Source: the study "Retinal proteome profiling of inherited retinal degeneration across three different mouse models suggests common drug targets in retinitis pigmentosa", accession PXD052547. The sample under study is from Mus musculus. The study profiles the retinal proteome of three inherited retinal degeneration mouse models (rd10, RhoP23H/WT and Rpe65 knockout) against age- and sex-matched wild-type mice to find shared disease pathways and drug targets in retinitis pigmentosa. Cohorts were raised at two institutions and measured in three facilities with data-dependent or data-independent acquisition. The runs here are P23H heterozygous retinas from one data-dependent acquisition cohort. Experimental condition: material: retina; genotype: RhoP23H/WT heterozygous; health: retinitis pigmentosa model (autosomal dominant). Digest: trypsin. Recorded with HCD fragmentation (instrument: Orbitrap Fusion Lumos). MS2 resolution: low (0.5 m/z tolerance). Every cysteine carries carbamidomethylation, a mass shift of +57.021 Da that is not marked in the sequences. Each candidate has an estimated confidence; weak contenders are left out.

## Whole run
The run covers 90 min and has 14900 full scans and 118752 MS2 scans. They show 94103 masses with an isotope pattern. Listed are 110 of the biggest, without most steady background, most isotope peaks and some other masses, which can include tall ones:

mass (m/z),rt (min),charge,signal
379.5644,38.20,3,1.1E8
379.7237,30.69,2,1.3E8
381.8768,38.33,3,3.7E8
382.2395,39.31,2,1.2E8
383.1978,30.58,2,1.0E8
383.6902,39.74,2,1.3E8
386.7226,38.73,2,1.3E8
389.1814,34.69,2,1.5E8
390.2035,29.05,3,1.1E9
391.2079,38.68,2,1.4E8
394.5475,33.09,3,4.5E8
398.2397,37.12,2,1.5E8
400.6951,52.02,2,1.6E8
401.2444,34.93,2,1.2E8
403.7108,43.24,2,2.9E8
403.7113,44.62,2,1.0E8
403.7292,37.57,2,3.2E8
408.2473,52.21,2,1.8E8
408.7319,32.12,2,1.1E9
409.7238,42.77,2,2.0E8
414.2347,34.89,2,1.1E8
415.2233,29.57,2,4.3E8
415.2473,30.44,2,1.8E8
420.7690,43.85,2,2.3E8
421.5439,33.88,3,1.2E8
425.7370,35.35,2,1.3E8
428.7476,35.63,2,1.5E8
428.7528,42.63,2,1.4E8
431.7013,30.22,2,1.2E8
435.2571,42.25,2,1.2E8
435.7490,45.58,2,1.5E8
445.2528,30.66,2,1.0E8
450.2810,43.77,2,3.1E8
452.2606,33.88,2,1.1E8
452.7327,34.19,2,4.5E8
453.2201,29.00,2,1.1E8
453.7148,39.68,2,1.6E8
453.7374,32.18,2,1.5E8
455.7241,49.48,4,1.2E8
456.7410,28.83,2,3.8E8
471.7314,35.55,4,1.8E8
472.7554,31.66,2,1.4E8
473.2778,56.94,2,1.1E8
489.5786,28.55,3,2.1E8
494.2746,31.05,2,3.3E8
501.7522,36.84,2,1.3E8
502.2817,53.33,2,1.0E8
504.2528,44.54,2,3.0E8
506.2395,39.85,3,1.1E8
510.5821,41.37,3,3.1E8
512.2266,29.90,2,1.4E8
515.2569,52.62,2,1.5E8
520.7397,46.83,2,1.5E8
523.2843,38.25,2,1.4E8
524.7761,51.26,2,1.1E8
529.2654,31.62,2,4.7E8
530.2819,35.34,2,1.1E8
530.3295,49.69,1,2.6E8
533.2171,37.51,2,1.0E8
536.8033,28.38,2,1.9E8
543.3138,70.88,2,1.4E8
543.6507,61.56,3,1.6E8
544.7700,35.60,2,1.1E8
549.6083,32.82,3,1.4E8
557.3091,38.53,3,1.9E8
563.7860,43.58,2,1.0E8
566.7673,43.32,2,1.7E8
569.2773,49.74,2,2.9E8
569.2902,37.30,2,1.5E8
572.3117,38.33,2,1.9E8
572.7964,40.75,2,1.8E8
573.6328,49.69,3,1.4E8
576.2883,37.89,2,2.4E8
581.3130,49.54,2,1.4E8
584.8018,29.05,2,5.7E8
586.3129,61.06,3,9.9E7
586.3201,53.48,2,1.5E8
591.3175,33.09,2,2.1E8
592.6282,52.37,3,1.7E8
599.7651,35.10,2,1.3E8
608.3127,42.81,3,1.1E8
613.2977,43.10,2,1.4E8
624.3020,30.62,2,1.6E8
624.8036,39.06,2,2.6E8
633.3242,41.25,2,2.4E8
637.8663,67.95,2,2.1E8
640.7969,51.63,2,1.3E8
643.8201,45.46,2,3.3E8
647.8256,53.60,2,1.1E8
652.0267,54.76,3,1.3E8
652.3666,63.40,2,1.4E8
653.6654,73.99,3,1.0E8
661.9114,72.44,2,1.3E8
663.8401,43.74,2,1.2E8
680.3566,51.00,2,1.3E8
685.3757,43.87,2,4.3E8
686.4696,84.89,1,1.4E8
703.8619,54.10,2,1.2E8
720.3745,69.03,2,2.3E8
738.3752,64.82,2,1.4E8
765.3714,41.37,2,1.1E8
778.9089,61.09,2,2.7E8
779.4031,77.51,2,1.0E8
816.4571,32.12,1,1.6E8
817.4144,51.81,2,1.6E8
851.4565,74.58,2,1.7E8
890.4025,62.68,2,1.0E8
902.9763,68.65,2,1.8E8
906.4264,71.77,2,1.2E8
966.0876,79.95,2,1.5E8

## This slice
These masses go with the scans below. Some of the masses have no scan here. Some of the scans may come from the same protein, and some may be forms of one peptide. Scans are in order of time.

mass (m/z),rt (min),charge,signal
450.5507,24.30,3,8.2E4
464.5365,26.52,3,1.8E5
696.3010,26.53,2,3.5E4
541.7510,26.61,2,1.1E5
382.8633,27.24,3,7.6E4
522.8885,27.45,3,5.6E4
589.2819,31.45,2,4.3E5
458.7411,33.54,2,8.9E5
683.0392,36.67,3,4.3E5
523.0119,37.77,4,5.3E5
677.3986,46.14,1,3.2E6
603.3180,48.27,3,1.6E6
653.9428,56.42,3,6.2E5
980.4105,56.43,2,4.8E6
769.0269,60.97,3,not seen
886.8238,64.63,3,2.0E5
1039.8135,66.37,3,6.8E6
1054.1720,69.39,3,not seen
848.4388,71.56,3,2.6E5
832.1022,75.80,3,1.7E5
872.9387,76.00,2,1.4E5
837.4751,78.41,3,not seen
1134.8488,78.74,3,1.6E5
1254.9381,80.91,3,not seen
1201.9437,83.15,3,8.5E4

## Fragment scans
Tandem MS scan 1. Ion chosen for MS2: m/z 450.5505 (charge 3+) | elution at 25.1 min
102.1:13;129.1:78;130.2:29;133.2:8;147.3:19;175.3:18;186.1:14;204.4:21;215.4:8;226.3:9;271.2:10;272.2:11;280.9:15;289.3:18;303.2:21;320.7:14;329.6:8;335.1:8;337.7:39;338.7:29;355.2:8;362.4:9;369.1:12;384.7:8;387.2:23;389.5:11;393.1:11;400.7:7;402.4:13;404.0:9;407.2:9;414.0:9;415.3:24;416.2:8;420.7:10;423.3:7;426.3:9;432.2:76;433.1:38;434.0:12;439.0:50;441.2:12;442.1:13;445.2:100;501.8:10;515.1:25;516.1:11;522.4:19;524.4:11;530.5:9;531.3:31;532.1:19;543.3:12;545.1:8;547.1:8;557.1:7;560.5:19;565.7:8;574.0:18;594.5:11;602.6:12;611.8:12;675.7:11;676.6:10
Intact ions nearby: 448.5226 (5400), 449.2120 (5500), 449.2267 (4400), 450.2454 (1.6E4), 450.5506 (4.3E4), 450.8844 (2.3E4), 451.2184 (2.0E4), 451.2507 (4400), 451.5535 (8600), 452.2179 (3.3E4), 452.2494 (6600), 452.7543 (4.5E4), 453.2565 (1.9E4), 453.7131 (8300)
Proposed peptide: CKEEENKEVGK (near certain, 99%)
Protein: High mobility group nucleosome-binding domain-containing protein 5 (Hmgn5, Q9JL35)
Fragment matches: 147.3 -> y1, 204.4 -> y2, 303.2 -> y3, 432.2 -> y4, 560.5 -> y5, 280.9 -> y5^2+, 337.7 -> y6^2+, 531.3 -> y9^2+, 289.3 -> b2, 524.4 -> b8^2+, 574.0 -> b9^2+, 602.6 -> b10^2+, 129.1 -> y1-18, 271.2 -> b2-18, 133.2 -> a1

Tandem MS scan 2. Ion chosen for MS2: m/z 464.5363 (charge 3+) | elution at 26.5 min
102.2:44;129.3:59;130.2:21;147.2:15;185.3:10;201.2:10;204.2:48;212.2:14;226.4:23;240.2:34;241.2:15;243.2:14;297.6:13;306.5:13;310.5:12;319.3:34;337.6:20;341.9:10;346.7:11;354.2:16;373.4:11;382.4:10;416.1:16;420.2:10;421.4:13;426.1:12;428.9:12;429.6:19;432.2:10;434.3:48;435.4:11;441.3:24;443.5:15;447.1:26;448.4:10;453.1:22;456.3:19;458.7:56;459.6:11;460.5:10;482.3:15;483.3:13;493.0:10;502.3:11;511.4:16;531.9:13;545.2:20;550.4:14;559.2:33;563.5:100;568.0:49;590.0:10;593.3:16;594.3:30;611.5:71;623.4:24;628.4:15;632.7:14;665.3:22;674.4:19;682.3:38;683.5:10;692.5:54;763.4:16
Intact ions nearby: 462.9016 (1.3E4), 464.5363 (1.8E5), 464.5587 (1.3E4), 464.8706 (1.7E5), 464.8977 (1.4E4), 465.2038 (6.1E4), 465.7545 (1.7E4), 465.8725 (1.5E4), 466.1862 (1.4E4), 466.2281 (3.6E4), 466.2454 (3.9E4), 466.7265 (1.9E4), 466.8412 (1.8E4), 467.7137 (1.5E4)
Proposed peptide: EQNKEAEEDDGK (near certain, 99%)
Protein: High mobility group nucleosome-binding domain-containing protein 5 (Hmgn5, Q9JL35)
Fragment matches: 147.2 -> y1, 204.2 -> y2, 319.3 -> y3, 434.3 -> y4, 563.5 -> y5, 692.5 -> y6, 346.7 -> y6^2+, 763.4 -> y7, 382.4 -> y7^2+, 447.1 -> y8^2+, 568.0 -> y10^2+, 129.3 -> y1-18, 240.2 -> b2-18, 354.2 -> b3-18, 482.3 -> b4-18, 102.2 -> a1, 458.7 -> parent-18^3+, 435.4 -> y4 13C

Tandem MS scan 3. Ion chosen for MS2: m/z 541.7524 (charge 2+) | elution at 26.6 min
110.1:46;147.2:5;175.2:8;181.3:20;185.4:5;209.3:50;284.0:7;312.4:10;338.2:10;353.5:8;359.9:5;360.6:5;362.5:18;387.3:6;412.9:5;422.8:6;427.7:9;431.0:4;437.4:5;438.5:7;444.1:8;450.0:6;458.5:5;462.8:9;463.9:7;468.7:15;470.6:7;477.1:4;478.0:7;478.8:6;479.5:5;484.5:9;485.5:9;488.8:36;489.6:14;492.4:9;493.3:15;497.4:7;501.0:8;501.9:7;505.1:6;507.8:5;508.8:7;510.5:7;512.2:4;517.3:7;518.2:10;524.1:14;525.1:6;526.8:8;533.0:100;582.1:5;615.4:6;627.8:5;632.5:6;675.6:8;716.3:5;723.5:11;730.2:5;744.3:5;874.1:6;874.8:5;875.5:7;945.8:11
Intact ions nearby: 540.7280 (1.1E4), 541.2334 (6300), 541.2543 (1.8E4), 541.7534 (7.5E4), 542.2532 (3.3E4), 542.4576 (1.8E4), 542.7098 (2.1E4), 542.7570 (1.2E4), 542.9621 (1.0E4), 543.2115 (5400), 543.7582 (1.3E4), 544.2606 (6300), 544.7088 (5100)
Proposed peptide: HAGSDNATGPR (near certain, 99%)
Protein: Vacuolar ATPase assembly protein VMA12 (Vma12, Q5SYH2)
Fragment matches: 175.2 -> y1, 615.4 -> y6, 945.8 -> y10, 209.3 -> b2, 353.5 -> b4, 312.4 -> y3-17, 484.5 -> y5-17, 181.3 -> a2, 533.0 -> parent-18^2+

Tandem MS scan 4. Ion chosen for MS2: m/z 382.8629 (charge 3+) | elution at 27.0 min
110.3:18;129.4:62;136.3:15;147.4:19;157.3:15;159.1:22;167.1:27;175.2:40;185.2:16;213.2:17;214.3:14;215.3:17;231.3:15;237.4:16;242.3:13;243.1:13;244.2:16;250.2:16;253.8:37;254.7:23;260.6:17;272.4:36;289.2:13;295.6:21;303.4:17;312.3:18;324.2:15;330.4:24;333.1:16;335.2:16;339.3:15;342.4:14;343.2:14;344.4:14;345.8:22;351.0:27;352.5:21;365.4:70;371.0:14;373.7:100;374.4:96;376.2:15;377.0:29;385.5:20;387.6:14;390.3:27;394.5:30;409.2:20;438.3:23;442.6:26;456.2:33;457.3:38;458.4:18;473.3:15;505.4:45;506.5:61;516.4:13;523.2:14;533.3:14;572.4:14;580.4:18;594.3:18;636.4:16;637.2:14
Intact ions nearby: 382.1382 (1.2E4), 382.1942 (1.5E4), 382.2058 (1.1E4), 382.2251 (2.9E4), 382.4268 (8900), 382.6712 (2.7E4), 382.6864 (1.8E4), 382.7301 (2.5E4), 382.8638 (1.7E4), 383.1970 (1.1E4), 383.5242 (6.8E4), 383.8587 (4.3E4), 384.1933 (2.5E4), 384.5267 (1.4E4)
Proposed peptide: RDPSPHGGPAR (near certain, 99%)
Protein: Monocarboxylate transporter 3 (Slc16a8, O35308)
Fragment matches: 175.2 -> y1, 457.3 -> y5, 594.3 -> y6, 272.4 -> b2, 456.2 -> b4, 345.8 -> b6^2+, 374.4 -> b7^2+, 365.4 -> b7-18^2+, 129.4 -> a1, 438.3 -> y9^2+ or b4-18, 110.3 -> imm H

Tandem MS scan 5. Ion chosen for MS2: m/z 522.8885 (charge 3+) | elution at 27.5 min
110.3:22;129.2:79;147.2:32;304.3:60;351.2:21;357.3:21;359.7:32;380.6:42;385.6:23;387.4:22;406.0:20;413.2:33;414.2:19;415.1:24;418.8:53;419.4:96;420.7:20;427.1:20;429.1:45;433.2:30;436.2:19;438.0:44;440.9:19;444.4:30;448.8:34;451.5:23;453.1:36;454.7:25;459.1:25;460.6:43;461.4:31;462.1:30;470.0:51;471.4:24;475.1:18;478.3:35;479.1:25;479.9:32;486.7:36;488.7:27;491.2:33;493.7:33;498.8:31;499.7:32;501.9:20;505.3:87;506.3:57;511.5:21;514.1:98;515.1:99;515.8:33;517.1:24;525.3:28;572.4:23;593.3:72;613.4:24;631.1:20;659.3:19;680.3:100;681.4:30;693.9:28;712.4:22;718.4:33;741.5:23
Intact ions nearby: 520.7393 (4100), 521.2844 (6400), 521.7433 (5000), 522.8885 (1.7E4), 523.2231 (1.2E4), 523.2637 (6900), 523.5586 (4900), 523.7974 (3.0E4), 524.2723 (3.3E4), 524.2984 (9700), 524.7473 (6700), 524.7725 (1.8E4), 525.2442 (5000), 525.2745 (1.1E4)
Proposed peptide: EKEDEQQSSSDER (near certain, 99%)
Protein: Transient receptor potential cation channel subfamily M member 1 (Trpm1, Q2TV84)
Fragment matches: 304.3 -> y2, 419.4 -> y3, 593.3 -> y5, 680.3 -> y6, 387.4 -> b3, 380.6 -> b6^2+, 444.4 -> b7^2+, 613.4 -> b5-18, 517.1 -> parent-18^3+, 681.4 -> y6 13C

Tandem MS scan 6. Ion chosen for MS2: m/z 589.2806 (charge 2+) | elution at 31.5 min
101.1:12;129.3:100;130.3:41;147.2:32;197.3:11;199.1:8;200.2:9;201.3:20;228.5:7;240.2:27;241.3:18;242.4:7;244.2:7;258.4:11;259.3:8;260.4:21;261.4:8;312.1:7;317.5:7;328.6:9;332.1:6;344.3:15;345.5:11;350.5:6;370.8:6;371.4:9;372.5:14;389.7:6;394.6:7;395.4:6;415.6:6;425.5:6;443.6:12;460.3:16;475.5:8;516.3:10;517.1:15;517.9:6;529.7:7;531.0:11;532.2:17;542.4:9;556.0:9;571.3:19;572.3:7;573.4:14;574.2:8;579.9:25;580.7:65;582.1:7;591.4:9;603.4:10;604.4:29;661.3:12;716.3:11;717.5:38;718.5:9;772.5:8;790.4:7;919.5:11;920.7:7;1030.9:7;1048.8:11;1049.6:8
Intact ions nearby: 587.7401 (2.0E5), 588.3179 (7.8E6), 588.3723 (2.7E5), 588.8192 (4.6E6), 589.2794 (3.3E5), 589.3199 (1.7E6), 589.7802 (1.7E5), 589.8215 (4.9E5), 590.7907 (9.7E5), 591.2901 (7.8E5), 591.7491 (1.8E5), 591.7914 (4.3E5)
Proposed peptide: EMEDRQELK (toss-up, 60%); alternatively EEMDRQELK (long shot, 10%); alternatively EEEEKEKEK (long shot, 5%); alternatively none of these (long shot, 25%)
Protein: Something about silencing protein 10 (Utp3, Q9JI13), if the peptide is right
Fragment matches, assuming the first: 147.2 -> y1, 260.4 -> y2, 1048.8 -> y8, 661.3 -> b5, 129.3 -> y1-18, 772.5 -> b6-17, 580.7 -> parent-18^2+, 1049.6 -> y8 13C

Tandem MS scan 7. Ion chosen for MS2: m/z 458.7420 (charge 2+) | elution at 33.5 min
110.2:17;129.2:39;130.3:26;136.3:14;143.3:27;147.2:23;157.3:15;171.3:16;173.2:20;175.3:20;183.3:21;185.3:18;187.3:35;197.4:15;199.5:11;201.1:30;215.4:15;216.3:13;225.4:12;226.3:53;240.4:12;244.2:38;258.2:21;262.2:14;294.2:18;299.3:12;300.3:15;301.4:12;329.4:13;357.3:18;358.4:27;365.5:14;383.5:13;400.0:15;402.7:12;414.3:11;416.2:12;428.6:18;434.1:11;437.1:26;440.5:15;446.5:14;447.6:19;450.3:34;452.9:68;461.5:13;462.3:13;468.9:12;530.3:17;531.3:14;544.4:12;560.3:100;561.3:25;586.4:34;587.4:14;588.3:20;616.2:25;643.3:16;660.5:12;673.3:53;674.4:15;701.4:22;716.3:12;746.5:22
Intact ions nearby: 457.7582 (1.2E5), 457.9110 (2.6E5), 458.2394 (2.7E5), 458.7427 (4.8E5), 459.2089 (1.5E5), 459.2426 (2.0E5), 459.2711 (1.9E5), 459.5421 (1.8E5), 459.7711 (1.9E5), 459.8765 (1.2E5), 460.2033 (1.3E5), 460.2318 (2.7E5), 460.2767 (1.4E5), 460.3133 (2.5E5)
Proposed peptide: EAQGSSLPK (very likely, 95%)
Protein: Gastric inhibitory polypeptide (Gip, Q3SXG6)
Fragment matches: 147.2 -> y1, 244.2 -> y2, 357.3 -> y3, 588.3 -> y6, 716.3 -> y7, 201.1 -> b2, 329.4 -> b3, 560.3 -> b6, 673.3 -> b7, 129.2 -> y1-18, 226.3 -> y2-18, 173.2 -> a2, 561.3 -> b6 13C, 674.4 -> b7 13C

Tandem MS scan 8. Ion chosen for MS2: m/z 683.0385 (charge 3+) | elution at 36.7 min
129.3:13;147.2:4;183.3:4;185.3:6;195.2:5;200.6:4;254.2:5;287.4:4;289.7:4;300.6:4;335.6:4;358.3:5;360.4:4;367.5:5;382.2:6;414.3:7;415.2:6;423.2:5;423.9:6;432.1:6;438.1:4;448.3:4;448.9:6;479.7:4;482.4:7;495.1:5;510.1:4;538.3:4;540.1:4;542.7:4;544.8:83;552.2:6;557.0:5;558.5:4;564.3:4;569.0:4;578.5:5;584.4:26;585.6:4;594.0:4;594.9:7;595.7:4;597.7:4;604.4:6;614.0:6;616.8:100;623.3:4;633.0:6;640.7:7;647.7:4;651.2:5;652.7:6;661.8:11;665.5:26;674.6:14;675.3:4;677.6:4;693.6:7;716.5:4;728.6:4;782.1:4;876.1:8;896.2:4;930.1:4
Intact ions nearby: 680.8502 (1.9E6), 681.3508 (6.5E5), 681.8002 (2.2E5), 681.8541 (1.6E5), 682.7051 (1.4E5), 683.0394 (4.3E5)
Proposed peptide: FLFRLWEYLNAYAGRK (long shot, 20%); alternatively AGAPPPSGSAVSTAPQQKPIGK picked at isotope +1 (long shot, 15%); alternatively none of these (likely, 65%)
Fragment matches, assuming the first: 147.2 -> y1, 360.4 -> y3, 665.5 -> y6, 564.3 -> b4

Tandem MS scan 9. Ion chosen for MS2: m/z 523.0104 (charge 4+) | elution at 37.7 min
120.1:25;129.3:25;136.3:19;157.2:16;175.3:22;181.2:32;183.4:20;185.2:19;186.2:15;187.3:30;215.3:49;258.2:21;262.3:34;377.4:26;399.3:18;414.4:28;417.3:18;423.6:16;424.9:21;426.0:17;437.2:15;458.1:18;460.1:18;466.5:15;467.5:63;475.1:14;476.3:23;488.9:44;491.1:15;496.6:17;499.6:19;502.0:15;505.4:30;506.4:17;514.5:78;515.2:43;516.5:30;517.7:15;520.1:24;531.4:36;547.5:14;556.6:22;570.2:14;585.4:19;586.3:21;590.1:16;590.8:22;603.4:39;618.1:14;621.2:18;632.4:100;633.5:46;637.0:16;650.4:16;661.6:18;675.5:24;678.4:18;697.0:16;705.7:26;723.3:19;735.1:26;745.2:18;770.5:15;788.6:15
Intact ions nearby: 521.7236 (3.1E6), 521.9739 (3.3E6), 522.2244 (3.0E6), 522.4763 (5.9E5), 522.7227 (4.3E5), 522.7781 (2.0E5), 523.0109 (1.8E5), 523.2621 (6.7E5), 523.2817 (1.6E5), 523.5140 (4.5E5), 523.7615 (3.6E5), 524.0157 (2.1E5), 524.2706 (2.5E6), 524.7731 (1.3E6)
Proposed peptide: QEQEDLELAIALSKADM(+15.99)PA picked at isotope +1 (toss-up, 50%); alternatively none of these (toss-up, 50%)
Protein: Epidermal growth factor receptor substrate 15-like 1 (Eps15l1, Q60902), if the peptide is right
Fragment matches: 187.3 -> y2, 520.1 -> y5, 735.1 -> y7, 516.5 -> y10^2+, 585.4 -> b10^2+, 258.2 -> b2 or b4^2+

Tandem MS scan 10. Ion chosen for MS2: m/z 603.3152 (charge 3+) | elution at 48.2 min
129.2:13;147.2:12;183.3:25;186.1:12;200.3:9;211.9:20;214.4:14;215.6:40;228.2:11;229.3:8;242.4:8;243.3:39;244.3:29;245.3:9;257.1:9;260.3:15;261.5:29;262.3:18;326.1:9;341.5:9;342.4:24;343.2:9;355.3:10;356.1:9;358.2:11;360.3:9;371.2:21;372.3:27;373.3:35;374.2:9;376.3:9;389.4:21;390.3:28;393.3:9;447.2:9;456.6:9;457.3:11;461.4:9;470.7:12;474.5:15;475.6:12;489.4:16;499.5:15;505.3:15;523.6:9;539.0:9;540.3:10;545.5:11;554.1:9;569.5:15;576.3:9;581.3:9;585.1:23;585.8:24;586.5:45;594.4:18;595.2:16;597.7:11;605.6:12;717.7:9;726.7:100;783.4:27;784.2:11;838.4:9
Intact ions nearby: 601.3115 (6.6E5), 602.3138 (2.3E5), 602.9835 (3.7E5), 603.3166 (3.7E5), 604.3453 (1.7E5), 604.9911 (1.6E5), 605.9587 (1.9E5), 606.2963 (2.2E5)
Proposed peptide: IEN(+0.98)PNSLQDQSHALLK (long shot, 15%); alternatively IENPN(+0.98)SLQDQSHALLK (long shot, 10%); alternatively IENPNSLQDQ(+0.98)SHALLK (long shot, 10%); alternatively none of these (likely, 65%)
Protein: Ankyrin-2 (Ank2, Q8C8R3), if the peptide is right
Fragment matches, assuming the first: 147.2 -> y1, 260.3 -> y2, 373.3 -> y3, 581.3 -> y5, 456.6 -> y8^2+, 783.4 -> y14^2+, 243.3 -> b2, 358.2 -> b3, 355.3 -> y3-18, 597.7 -> parent-18^3+, 374.2 -> y3 13C

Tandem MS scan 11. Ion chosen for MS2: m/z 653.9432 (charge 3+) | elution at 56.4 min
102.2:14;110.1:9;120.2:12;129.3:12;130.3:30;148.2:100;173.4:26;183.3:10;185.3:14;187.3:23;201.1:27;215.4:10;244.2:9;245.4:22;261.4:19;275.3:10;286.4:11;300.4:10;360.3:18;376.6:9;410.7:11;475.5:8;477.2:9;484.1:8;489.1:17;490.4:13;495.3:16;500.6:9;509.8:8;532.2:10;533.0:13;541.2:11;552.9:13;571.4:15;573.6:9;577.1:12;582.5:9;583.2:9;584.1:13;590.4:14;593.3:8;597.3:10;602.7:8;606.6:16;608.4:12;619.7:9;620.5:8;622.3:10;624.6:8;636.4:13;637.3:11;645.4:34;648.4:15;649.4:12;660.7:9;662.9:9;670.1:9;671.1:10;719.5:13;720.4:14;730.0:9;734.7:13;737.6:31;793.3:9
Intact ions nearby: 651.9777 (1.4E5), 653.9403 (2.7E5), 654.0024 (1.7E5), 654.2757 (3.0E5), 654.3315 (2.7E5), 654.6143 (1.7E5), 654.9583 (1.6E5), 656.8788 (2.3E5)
Proposed peptide: EIHDLEQTNMEDEDIE (near certain, 99%)
Protein: Phosducin (Pdc, Q9QW08)
Fragment matches: 148.2 -> y1, 261.4 -> y2, 495.3 -> b4, 608.4 -> b5, 737.6 -> b6, 484.1 -> b8^2+, 541.2 -> b9^2+, 606.6 -> b10^2+, 671.1 -> b11^2+, 793.3 -> b13^2+, 130.3 -> y1-18, 102.2 -> a1, 215.4 -> a2, 719.5 -> b6-18 or b12-18^2+, 648.4 -> parent-18^3+, 110.1 -> imm H

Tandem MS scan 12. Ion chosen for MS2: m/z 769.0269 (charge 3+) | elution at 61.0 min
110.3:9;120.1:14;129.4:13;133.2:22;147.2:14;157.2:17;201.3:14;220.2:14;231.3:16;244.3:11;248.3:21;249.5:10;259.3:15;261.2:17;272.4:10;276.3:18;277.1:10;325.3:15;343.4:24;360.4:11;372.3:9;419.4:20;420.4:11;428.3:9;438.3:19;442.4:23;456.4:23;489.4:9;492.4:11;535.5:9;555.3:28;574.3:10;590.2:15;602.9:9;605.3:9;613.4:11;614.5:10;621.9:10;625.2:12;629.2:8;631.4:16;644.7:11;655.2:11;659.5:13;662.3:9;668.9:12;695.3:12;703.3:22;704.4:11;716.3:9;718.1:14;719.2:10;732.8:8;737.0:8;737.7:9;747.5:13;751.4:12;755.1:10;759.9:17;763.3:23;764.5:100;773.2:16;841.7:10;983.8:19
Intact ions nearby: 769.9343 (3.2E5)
Proposed peptide: CSGNGGGDVHQGFQSLLTEVNK picked at isotope +1 (long shot, 30%); alternatively CSGN(+0.98)GGGDVHQGFQSLLTEVNK (long shot, 30%); alternatively CSGNGGGDVHQ(+0.98)GFQSLLTEVNK (long shot, 10%); alternatively CSGNGGGDVHQGFQ(+0.98)SLLTEVNK (long shot, 10%); alternatively none of these (long shot, 20%)
Protein: Serpin B6 (Serpinb6, Q60854)
Fragment matches, assuming the first: 147.2 -> y1, 261.2 -> y2, 360.4 -> y3, 489.4 -> y4, 703.3 -> y6, 248.3 -> b2, 535.5 -> b11^2+, 220.2 -> a2, 590.2 -> b7 or y5, 110.3 -> imm H, 120.1 -> imm F, 704.4 -> y6 13C

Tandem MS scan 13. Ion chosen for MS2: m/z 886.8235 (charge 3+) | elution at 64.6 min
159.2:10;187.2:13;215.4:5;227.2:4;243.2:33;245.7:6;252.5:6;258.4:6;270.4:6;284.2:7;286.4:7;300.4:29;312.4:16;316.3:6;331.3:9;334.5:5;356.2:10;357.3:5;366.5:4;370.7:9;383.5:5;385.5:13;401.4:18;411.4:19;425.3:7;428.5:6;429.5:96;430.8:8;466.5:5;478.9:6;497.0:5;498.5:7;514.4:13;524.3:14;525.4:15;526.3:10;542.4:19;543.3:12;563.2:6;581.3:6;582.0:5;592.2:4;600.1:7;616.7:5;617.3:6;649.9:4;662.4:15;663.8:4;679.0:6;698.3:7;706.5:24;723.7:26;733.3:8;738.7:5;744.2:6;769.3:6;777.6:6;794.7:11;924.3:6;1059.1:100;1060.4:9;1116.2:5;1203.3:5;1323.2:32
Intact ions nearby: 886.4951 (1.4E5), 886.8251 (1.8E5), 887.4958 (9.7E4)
Proposed peptide: SVIEIPTAPVDN(+0.98)VPSAESKPQIPIR (toss-up, 50%); alternatively SVIEIPTAPVDNVPSAESKPQIPIR picked at isotope +1 (long shot, 15%); alternatively SVIEIPTAPVDNVPSAESKPQ(+0.98)IPIR (long shot, 5%); alternatively none of these (long shot, 30%)
Protein: Ankyrin-2 (Ank2, Q8C8R3), if the peptide is right
Fragment matches, assuming the first: 385.5 -> y3, 498.5 -> y4, 723.7 -> y6, 1323.2 -> y12, 769.3 -> y14^2+, 1059.1 -> y20^2+, 187.2 -> b2, 300.4 -> b3, 429.5 -> b4, 542.4 -> b5, 270.4 -> y2-18, 411.4 -> b4-18, 159.2 -> a2, 401.4 -> a4

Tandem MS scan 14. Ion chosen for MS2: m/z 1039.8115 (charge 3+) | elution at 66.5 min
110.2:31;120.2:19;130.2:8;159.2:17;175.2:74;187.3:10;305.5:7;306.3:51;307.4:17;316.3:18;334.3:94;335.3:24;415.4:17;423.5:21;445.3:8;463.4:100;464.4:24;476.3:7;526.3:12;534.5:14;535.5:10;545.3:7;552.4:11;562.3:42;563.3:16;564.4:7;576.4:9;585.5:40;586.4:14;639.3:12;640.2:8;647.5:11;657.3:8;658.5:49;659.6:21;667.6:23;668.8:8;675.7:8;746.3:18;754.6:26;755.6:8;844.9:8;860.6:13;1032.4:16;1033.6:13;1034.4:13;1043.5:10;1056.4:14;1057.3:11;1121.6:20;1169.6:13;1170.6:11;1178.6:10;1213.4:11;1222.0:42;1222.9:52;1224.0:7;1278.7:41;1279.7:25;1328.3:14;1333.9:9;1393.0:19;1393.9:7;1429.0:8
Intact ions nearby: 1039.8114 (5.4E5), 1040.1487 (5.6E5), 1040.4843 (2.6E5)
Proposed peptide: unassigned

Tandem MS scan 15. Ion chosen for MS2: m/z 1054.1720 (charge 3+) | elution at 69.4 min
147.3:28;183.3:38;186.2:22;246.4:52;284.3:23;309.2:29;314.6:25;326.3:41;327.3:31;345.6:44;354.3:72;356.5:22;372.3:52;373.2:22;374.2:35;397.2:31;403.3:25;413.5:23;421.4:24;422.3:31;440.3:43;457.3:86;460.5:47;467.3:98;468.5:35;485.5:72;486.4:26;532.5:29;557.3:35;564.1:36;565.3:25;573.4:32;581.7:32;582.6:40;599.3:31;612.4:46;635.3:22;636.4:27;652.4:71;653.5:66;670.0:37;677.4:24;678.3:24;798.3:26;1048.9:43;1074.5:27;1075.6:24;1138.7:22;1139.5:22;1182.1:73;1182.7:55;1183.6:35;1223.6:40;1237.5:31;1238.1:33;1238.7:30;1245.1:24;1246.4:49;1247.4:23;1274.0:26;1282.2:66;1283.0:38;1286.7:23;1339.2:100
Proposed peptide: EGANINAQSQN(+0.98)GFTPLYMAAQENHIDVVK (very likely, 85%); alternatively none of these (long shot, 15%)
Protein: Ankyrin-2 (Ank2, Q8C8R3)
Fragment matches: 147.3 -> y1, 246.4 -> y2, 345.6 -> y3, 460.5 -> y4, 573.4 -> y5, 1223.6 -> y11, 678.3 -> y12^2+, 1074.5 -> y19^2+, 1138.7 -> y20^2+, 1182.1 -> y21^2+, 1246.4 -> y22^2+, 372.3 -> b4, 485.5 -> b5, 599.3 -> b6, 798.3 -> b8, 354.3 -> b4-18, 486.4 -> b5 13C

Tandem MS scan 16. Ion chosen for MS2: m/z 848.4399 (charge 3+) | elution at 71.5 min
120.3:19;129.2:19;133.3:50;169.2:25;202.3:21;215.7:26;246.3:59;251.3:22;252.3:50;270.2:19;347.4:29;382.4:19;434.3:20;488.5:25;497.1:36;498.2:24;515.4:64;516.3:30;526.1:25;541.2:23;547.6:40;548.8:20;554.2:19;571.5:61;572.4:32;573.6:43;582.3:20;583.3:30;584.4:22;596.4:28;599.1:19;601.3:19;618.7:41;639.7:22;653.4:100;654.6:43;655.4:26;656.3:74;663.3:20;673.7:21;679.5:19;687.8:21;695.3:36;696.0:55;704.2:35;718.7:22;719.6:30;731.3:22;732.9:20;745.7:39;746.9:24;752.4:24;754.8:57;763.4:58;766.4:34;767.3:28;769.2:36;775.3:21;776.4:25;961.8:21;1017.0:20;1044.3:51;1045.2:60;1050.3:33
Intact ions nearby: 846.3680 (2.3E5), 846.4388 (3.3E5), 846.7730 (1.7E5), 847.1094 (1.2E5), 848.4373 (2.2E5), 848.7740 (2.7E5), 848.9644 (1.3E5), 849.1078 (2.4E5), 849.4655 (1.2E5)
Proposed peptide: no confident match

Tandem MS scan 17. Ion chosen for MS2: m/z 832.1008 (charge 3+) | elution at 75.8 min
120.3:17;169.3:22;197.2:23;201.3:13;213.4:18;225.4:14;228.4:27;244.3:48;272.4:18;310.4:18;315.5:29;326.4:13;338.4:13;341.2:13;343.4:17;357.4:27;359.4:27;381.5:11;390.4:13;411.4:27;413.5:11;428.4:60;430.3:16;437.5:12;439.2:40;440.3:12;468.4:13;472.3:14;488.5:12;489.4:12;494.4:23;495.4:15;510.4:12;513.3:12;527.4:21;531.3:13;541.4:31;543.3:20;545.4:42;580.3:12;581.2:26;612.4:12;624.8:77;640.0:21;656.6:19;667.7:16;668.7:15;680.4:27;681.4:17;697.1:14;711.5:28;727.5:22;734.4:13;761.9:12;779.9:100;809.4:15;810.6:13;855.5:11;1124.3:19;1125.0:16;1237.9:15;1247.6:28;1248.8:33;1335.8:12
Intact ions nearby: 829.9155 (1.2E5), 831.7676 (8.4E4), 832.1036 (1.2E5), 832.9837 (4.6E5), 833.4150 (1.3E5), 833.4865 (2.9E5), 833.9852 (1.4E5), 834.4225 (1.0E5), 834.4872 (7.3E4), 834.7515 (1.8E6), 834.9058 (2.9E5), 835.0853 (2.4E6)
Proposed peptide: SHLVN(+0.98)EVPVLASPDLLSEVSEMK (very likely, 85%); alternatively none of these (long shot, 15%)
Protein: Ankyrin-2 (Ank2, Q8C8R3)
Fragment matches: 494.4 -> y4, 667.7 -> y12^2+, 341.2 -> b6^2+, 439.2 -> b8^2+, 545.4 -> b10^2+, 581.2 -> b11^2+, 197.2 -> a2, 809.4 -> y7 or y15^2+, 1247.6 -> y11 or b12

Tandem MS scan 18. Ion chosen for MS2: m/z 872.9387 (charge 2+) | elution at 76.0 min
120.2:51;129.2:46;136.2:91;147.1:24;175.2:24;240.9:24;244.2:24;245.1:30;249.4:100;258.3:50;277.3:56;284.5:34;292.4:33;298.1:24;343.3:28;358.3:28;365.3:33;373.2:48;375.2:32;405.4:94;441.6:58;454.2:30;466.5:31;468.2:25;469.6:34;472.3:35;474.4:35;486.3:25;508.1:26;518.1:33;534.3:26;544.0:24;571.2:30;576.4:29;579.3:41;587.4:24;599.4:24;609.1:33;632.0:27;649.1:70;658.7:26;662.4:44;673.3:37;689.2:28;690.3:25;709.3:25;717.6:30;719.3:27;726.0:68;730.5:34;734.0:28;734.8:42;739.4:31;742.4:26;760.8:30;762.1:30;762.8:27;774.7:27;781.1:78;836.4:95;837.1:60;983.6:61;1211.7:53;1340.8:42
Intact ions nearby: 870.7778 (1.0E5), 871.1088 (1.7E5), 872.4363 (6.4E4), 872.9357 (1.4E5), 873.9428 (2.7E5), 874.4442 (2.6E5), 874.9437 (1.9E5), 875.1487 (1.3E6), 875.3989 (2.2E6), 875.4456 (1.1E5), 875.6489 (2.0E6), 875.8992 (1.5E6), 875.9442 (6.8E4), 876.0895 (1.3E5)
Proposed peptide: IYQEDIFPCLTFAK (near certain, 99%)
Protein: Rab-3A-interacting protein (Rab3ip, Q68EF0)
Fragment matches: 147.1 -> y1, 365.3 -> y3, 466.5 -> y4, 579.3 -> y5, 739.4 -> y6, 836.4 -> y7, 983.6 -> y8, 1211.7 -> y10, 1340.8 -> y11, 277.3 -> b2, 405.4 -> b3, 534.3 -> b4, 129.2 -> y1-18, 249.4 -> a2, 120.2 -> imm F, 136.2 -> imm Y

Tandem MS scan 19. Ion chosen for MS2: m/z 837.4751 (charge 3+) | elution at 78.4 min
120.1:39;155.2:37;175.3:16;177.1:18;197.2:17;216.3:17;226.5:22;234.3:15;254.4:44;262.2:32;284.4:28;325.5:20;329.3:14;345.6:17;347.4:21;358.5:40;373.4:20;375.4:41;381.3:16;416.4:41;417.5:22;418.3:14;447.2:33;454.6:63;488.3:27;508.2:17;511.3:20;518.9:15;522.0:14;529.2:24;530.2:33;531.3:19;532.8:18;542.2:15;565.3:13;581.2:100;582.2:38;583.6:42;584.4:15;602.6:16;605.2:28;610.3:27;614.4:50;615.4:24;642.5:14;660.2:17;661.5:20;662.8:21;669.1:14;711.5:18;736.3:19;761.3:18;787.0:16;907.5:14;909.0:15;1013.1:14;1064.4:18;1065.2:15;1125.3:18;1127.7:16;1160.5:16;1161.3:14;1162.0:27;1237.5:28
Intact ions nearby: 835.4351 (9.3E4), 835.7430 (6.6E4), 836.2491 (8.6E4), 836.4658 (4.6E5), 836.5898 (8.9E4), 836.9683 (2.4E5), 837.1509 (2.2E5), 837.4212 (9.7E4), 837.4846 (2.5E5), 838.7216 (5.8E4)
Proposed peptide: TCLITFKPGAFIPGVPVQ(+0.98)PVVLR (long shot, 35%); alternatively TCLITFKPGAFIPGVPVQPVVLR picked at isotope +1 (long shot, 10%); alternatively none of these (toss-up, 55%)
Protein: Lysophosphatidylcholine acyltransferase 1 (Lpcat1, Q3TFD2), if the peptide is right
Fragment matches, assuming the first: 175.3 -> y1, 583.6 -> y5, 1162.0 -> y11, 581.2 -> y11^2+, 711.5 -> y13^2+, 1125.3 -> y21^2+, 262.2 -> b2, 375.4 -> b3, 488.3 -> b4, 1013.1 -> b19^2+, 234.3 -> a2, 347.4 -> a3, 120.1 -> imm F, 584.4 -> y5 13C

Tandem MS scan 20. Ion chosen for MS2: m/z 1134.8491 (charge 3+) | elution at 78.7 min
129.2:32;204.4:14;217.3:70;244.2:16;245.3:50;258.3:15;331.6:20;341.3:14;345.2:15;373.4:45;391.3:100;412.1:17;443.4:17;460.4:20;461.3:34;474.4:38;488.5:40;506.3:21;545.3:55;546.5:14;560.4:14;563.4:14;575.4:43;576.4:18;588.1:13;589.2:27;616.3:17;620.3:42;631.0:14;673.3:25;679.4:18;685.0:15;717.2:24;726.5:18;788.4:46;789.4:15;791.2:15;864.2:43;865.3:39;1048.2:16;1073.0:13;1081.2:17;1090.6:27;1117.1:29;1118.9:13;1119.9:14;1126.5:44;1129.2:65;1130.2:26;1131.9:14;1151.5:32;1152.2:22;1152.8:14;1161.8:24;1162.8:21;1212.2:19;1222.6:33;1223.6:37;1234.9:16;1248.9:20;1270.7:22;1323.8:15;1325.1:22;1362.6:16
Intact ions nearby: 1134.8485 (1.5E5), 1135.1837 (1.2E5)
Proposed peptide: GADPFKGDPFQSDPFSEQQTAATDPFGGDPFK picked at isotope +1 (very likely, 85%); alternatively none of these (long shot, 15%)
Protein: Epidermal growth factor receptor substrate 15-like 1 (Eps15l1, Q60902)
Fragment matches: 391.3 -> y3, 506.3 -> y4, 563.4 -> y5, 620.3 -> y6, 864.2 -> y8, 1151.5 -> y11, 1222.6 -> y12, 1323.8 -> y13, 726.5 -> y14^2+, 244.2 -> b3, 341.3 -> b4, 616.3 -> b6, 673.3 -> b7, 788.4 -> b8, 443.4 -> b9^2+, 1362.6 -> b13, 1090.6 -> b20^2+, 1126.5 -> b21^2+, 1161.8 -> b22^2+, 1212.2 -> b23^2+, 1117.1 -> b21-18^2+, 129.2 -> b2 or y1-18, 789.4 -> b8 13C

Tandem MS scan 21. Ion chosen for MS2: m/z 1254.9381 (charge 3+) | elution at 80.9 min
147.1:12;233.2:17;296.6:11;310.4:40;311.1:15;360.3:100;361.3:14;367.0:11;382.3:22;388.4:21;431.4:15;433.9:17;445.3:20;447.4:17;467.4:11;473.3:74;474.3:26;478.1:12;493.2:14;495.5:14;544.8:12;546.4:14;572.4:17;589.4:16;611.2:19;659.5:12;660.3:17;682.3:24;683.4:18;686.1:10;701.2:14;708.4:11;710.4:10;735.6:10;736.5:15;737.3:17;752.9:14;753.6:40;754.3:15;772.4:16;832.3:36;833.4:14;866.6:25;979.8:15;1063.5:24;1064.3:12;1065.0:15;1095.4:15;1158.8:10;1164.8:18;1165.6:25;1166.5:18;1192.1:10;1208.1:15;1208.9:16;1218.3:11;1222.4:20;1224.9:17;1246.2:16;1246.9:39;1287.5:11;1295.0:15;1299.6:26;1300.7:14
Proposed peptide: HLDSSAAAIIDAPM(+15.99)DIPGLN(+0.98)LSQQEYYPYVYYK (toss-up, 50%); alternatively HLDSSAAAIIDAPM(+15.99)DIPGLNLSQ(+0.98)QEYYPYVYYK (long shot, 20%); alternatively HLDSSAAAIIDAPM(+15.99)DIPGLNLSQQ(+0.98)EYYPYVYYK (long shot, 10%); alternatively HLDSSAAAIIDAPM(+15.99)DIPGLNLSQQEYYPYVYYK picked at isotope +1 (long shot, 10%)
Protein: V-type proton ATPase subunit C 1 (Atp6v1c1, Q9Z1G3)
Fragment matches, assuming the first: 147.1 -> y1, 310.4 -> y2, 473.3 -> y3, 572.4 -> y4, 735.6 -> y5, 832.3 -> y6, 1158.8 -> y8, 1287.5 -> y9, 708.4 -> y10^2+, 772.4 -> y11^2+, 1063.5 -> y17^2+, 1299.6 -> y21^2+, 611.2 -> b6, 682.3 -> b7, 753.6 -> b8, 866.6 -> b9, 433.9 -> b9^2+, 1165.6 -> b12, 233.2 -> b2-18, 474.3 -> y3 13C, 833.4 -> y6 13C, 1166.5 -> b12 13C

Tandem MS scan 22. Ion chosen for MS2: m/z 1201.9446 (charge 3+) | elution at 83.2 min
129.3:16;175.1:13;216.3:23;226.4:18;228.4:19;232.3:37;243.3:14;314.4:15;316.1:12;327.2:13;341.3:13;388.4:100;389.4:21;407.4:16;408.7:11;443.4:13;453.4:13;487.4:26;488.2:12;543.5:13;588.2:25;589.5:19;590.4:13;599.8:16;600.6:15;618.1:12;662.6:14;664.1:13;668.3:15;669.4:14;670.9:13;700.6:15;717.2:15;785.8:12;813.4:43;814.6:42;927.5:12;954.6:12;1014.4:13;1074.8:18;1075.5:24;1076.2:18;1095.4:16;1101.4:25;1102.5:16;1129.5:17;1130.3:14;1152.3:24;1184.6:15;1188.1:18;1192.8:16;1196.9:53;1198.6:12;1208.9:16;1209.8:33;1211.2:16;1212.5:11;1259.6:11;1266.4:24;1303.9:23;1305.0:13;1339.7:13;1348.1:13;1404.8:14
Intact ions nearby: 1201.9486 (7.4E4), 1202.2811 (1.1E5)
Proposed peptide: LN(+0.98)SKPQDLTDAYGPPSNFLEIDIFNPQTVGVGR (toss-up, 50%); alternatively LNSKPQ(+0.98)DLTDAYGPPSNFLEIDIFNPQTVGVGR (long shot, 20%); alternatively LNSKPQDLTDAYGPPSNFLEIDIFNPQTVGVGR picked at isotope +1 (long shot, 5%); alternatively LNSKPQDLTDAYGPPSN(+0.98)FLEIDIFNPQTVGVGR (long shot, 5%); alternatively none of these (long shot, 20%)
Protein: Sorting nexin-12 (Snx12, O70493)
Fragment matches, assuming the first: 175.1 -> y1, 232.3 -> y2, 388.4 -> y4, 487.4 -> y5, 813.4 -> y8, 407.4 -> y8^2+, 927.5 -> y9, 1074.8 -> y10, 1129.5 -> y21^2+, 1303.9 -> y24^2+, 316.1 -> b3, 1184.6 -> b11, 1404.8 -> b13, 1095.4 -> b20^2+, 314.4 -> y3-17, 389.4 -> y4 13C

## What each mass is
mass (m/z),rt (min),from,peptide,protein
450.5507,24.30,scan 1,CKEEENKEVGK,Hmgn5
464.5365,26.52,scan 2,EQNKEAEEDDGK,Hmgn5
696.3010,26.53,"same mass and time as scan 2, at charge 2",EQNKEAEEDDGK,Hmgn5
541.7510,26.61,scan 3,HAGSDNATGPR,Vma12
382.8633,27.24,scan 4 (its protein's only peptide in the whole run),RDPSPHGGPAR,Slc16a8 (rests on one peptide)
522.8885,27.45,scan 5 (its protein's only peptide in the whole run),EKEDEQQSSSDER,Trpm1 (rests on one peptide)
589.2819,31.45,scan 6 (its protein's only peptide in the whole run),EMEDRQELK (uncertain),"Utp3, if the peptide is right (rests on one peptide)"
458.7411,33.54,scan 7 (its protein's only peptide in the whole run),EAQGSSLPK,Gip (rests on one peptide)
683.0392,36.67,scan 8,FLFRLWEYLNAYAGRK (only a guess),-
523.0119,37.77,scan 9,QEQEDLELAIALSKADM(+15.99)PA picked at isotope +1 (uncertain),"Eps15l1, if the peptide is right"
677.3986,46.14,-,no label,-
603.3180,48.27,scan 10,IEN(+0.98)PNSLQDQSHALLK (only a guess),"Ank2, if the peptide is right"
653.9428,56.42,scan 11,EIHDLEQTNMEDEDIE,Pdc
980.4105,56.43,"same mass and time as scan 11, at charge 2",EIHDLEQTNMEDEDIE,Pdc
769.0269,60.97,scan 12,CSGNGGGDVHQGFQSLLTEVNK picked at isotope +1 (modification uncertain),Serpinb6
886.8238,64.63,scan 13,SVIEIPTAPVDN(+0.98)VPSAESKPQIPIR (uncertain),"Ank2, if the peptide is right"
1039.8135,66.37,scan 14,no label,-
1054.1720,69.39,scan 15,EGANINAQSQN(+0.98)GFTPLYMAAQENHIDVVK,Ank2
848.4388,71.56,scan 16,no label,-
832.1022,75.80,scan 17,SHLVN(+0.98)EVPVLASPDLLSEVSEMK,Ank2
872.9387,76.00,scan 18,IYQEDIFPCLTFAK,Rab3ip
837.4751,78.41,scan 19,TCLITFKPGAFIPGVPVQ(+0.98)PVVLR (only a guess),"Lpcat1, if the peptide is right"
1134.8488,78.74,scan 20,GADPFKGDPFQSDPFSEQQTAATDPFGGDPFK picked at isotope +1,Eps15l1
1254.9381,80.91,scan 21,HLDSSAAAIIDAPM(+15.99)DIPGLN(+0.98)LSQQEYYPYVYYK (modification uncertain),Atp6v1c1
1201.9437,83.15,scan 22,LN(+0.98)SKPQDLTDAYGPPSNFLEIDIFNPQTVGVGR (modification uncertain),Snx12

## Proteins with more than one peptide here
- Scans 1 and 2: 2 peptides of High mobility group nucleosome-binding domain-containing protein 5 (Hmgn5, Q9JL35). These scans cover residues 214-236 of its 406 residues.
- Scans 15 and 17: 2 peptides of Ankyrin-2 (Ank2, Q8C8R3). These scans cover residues 119-147 and 1456-1478 of its 3898 residues. Scans 10 and 13 may belong here too.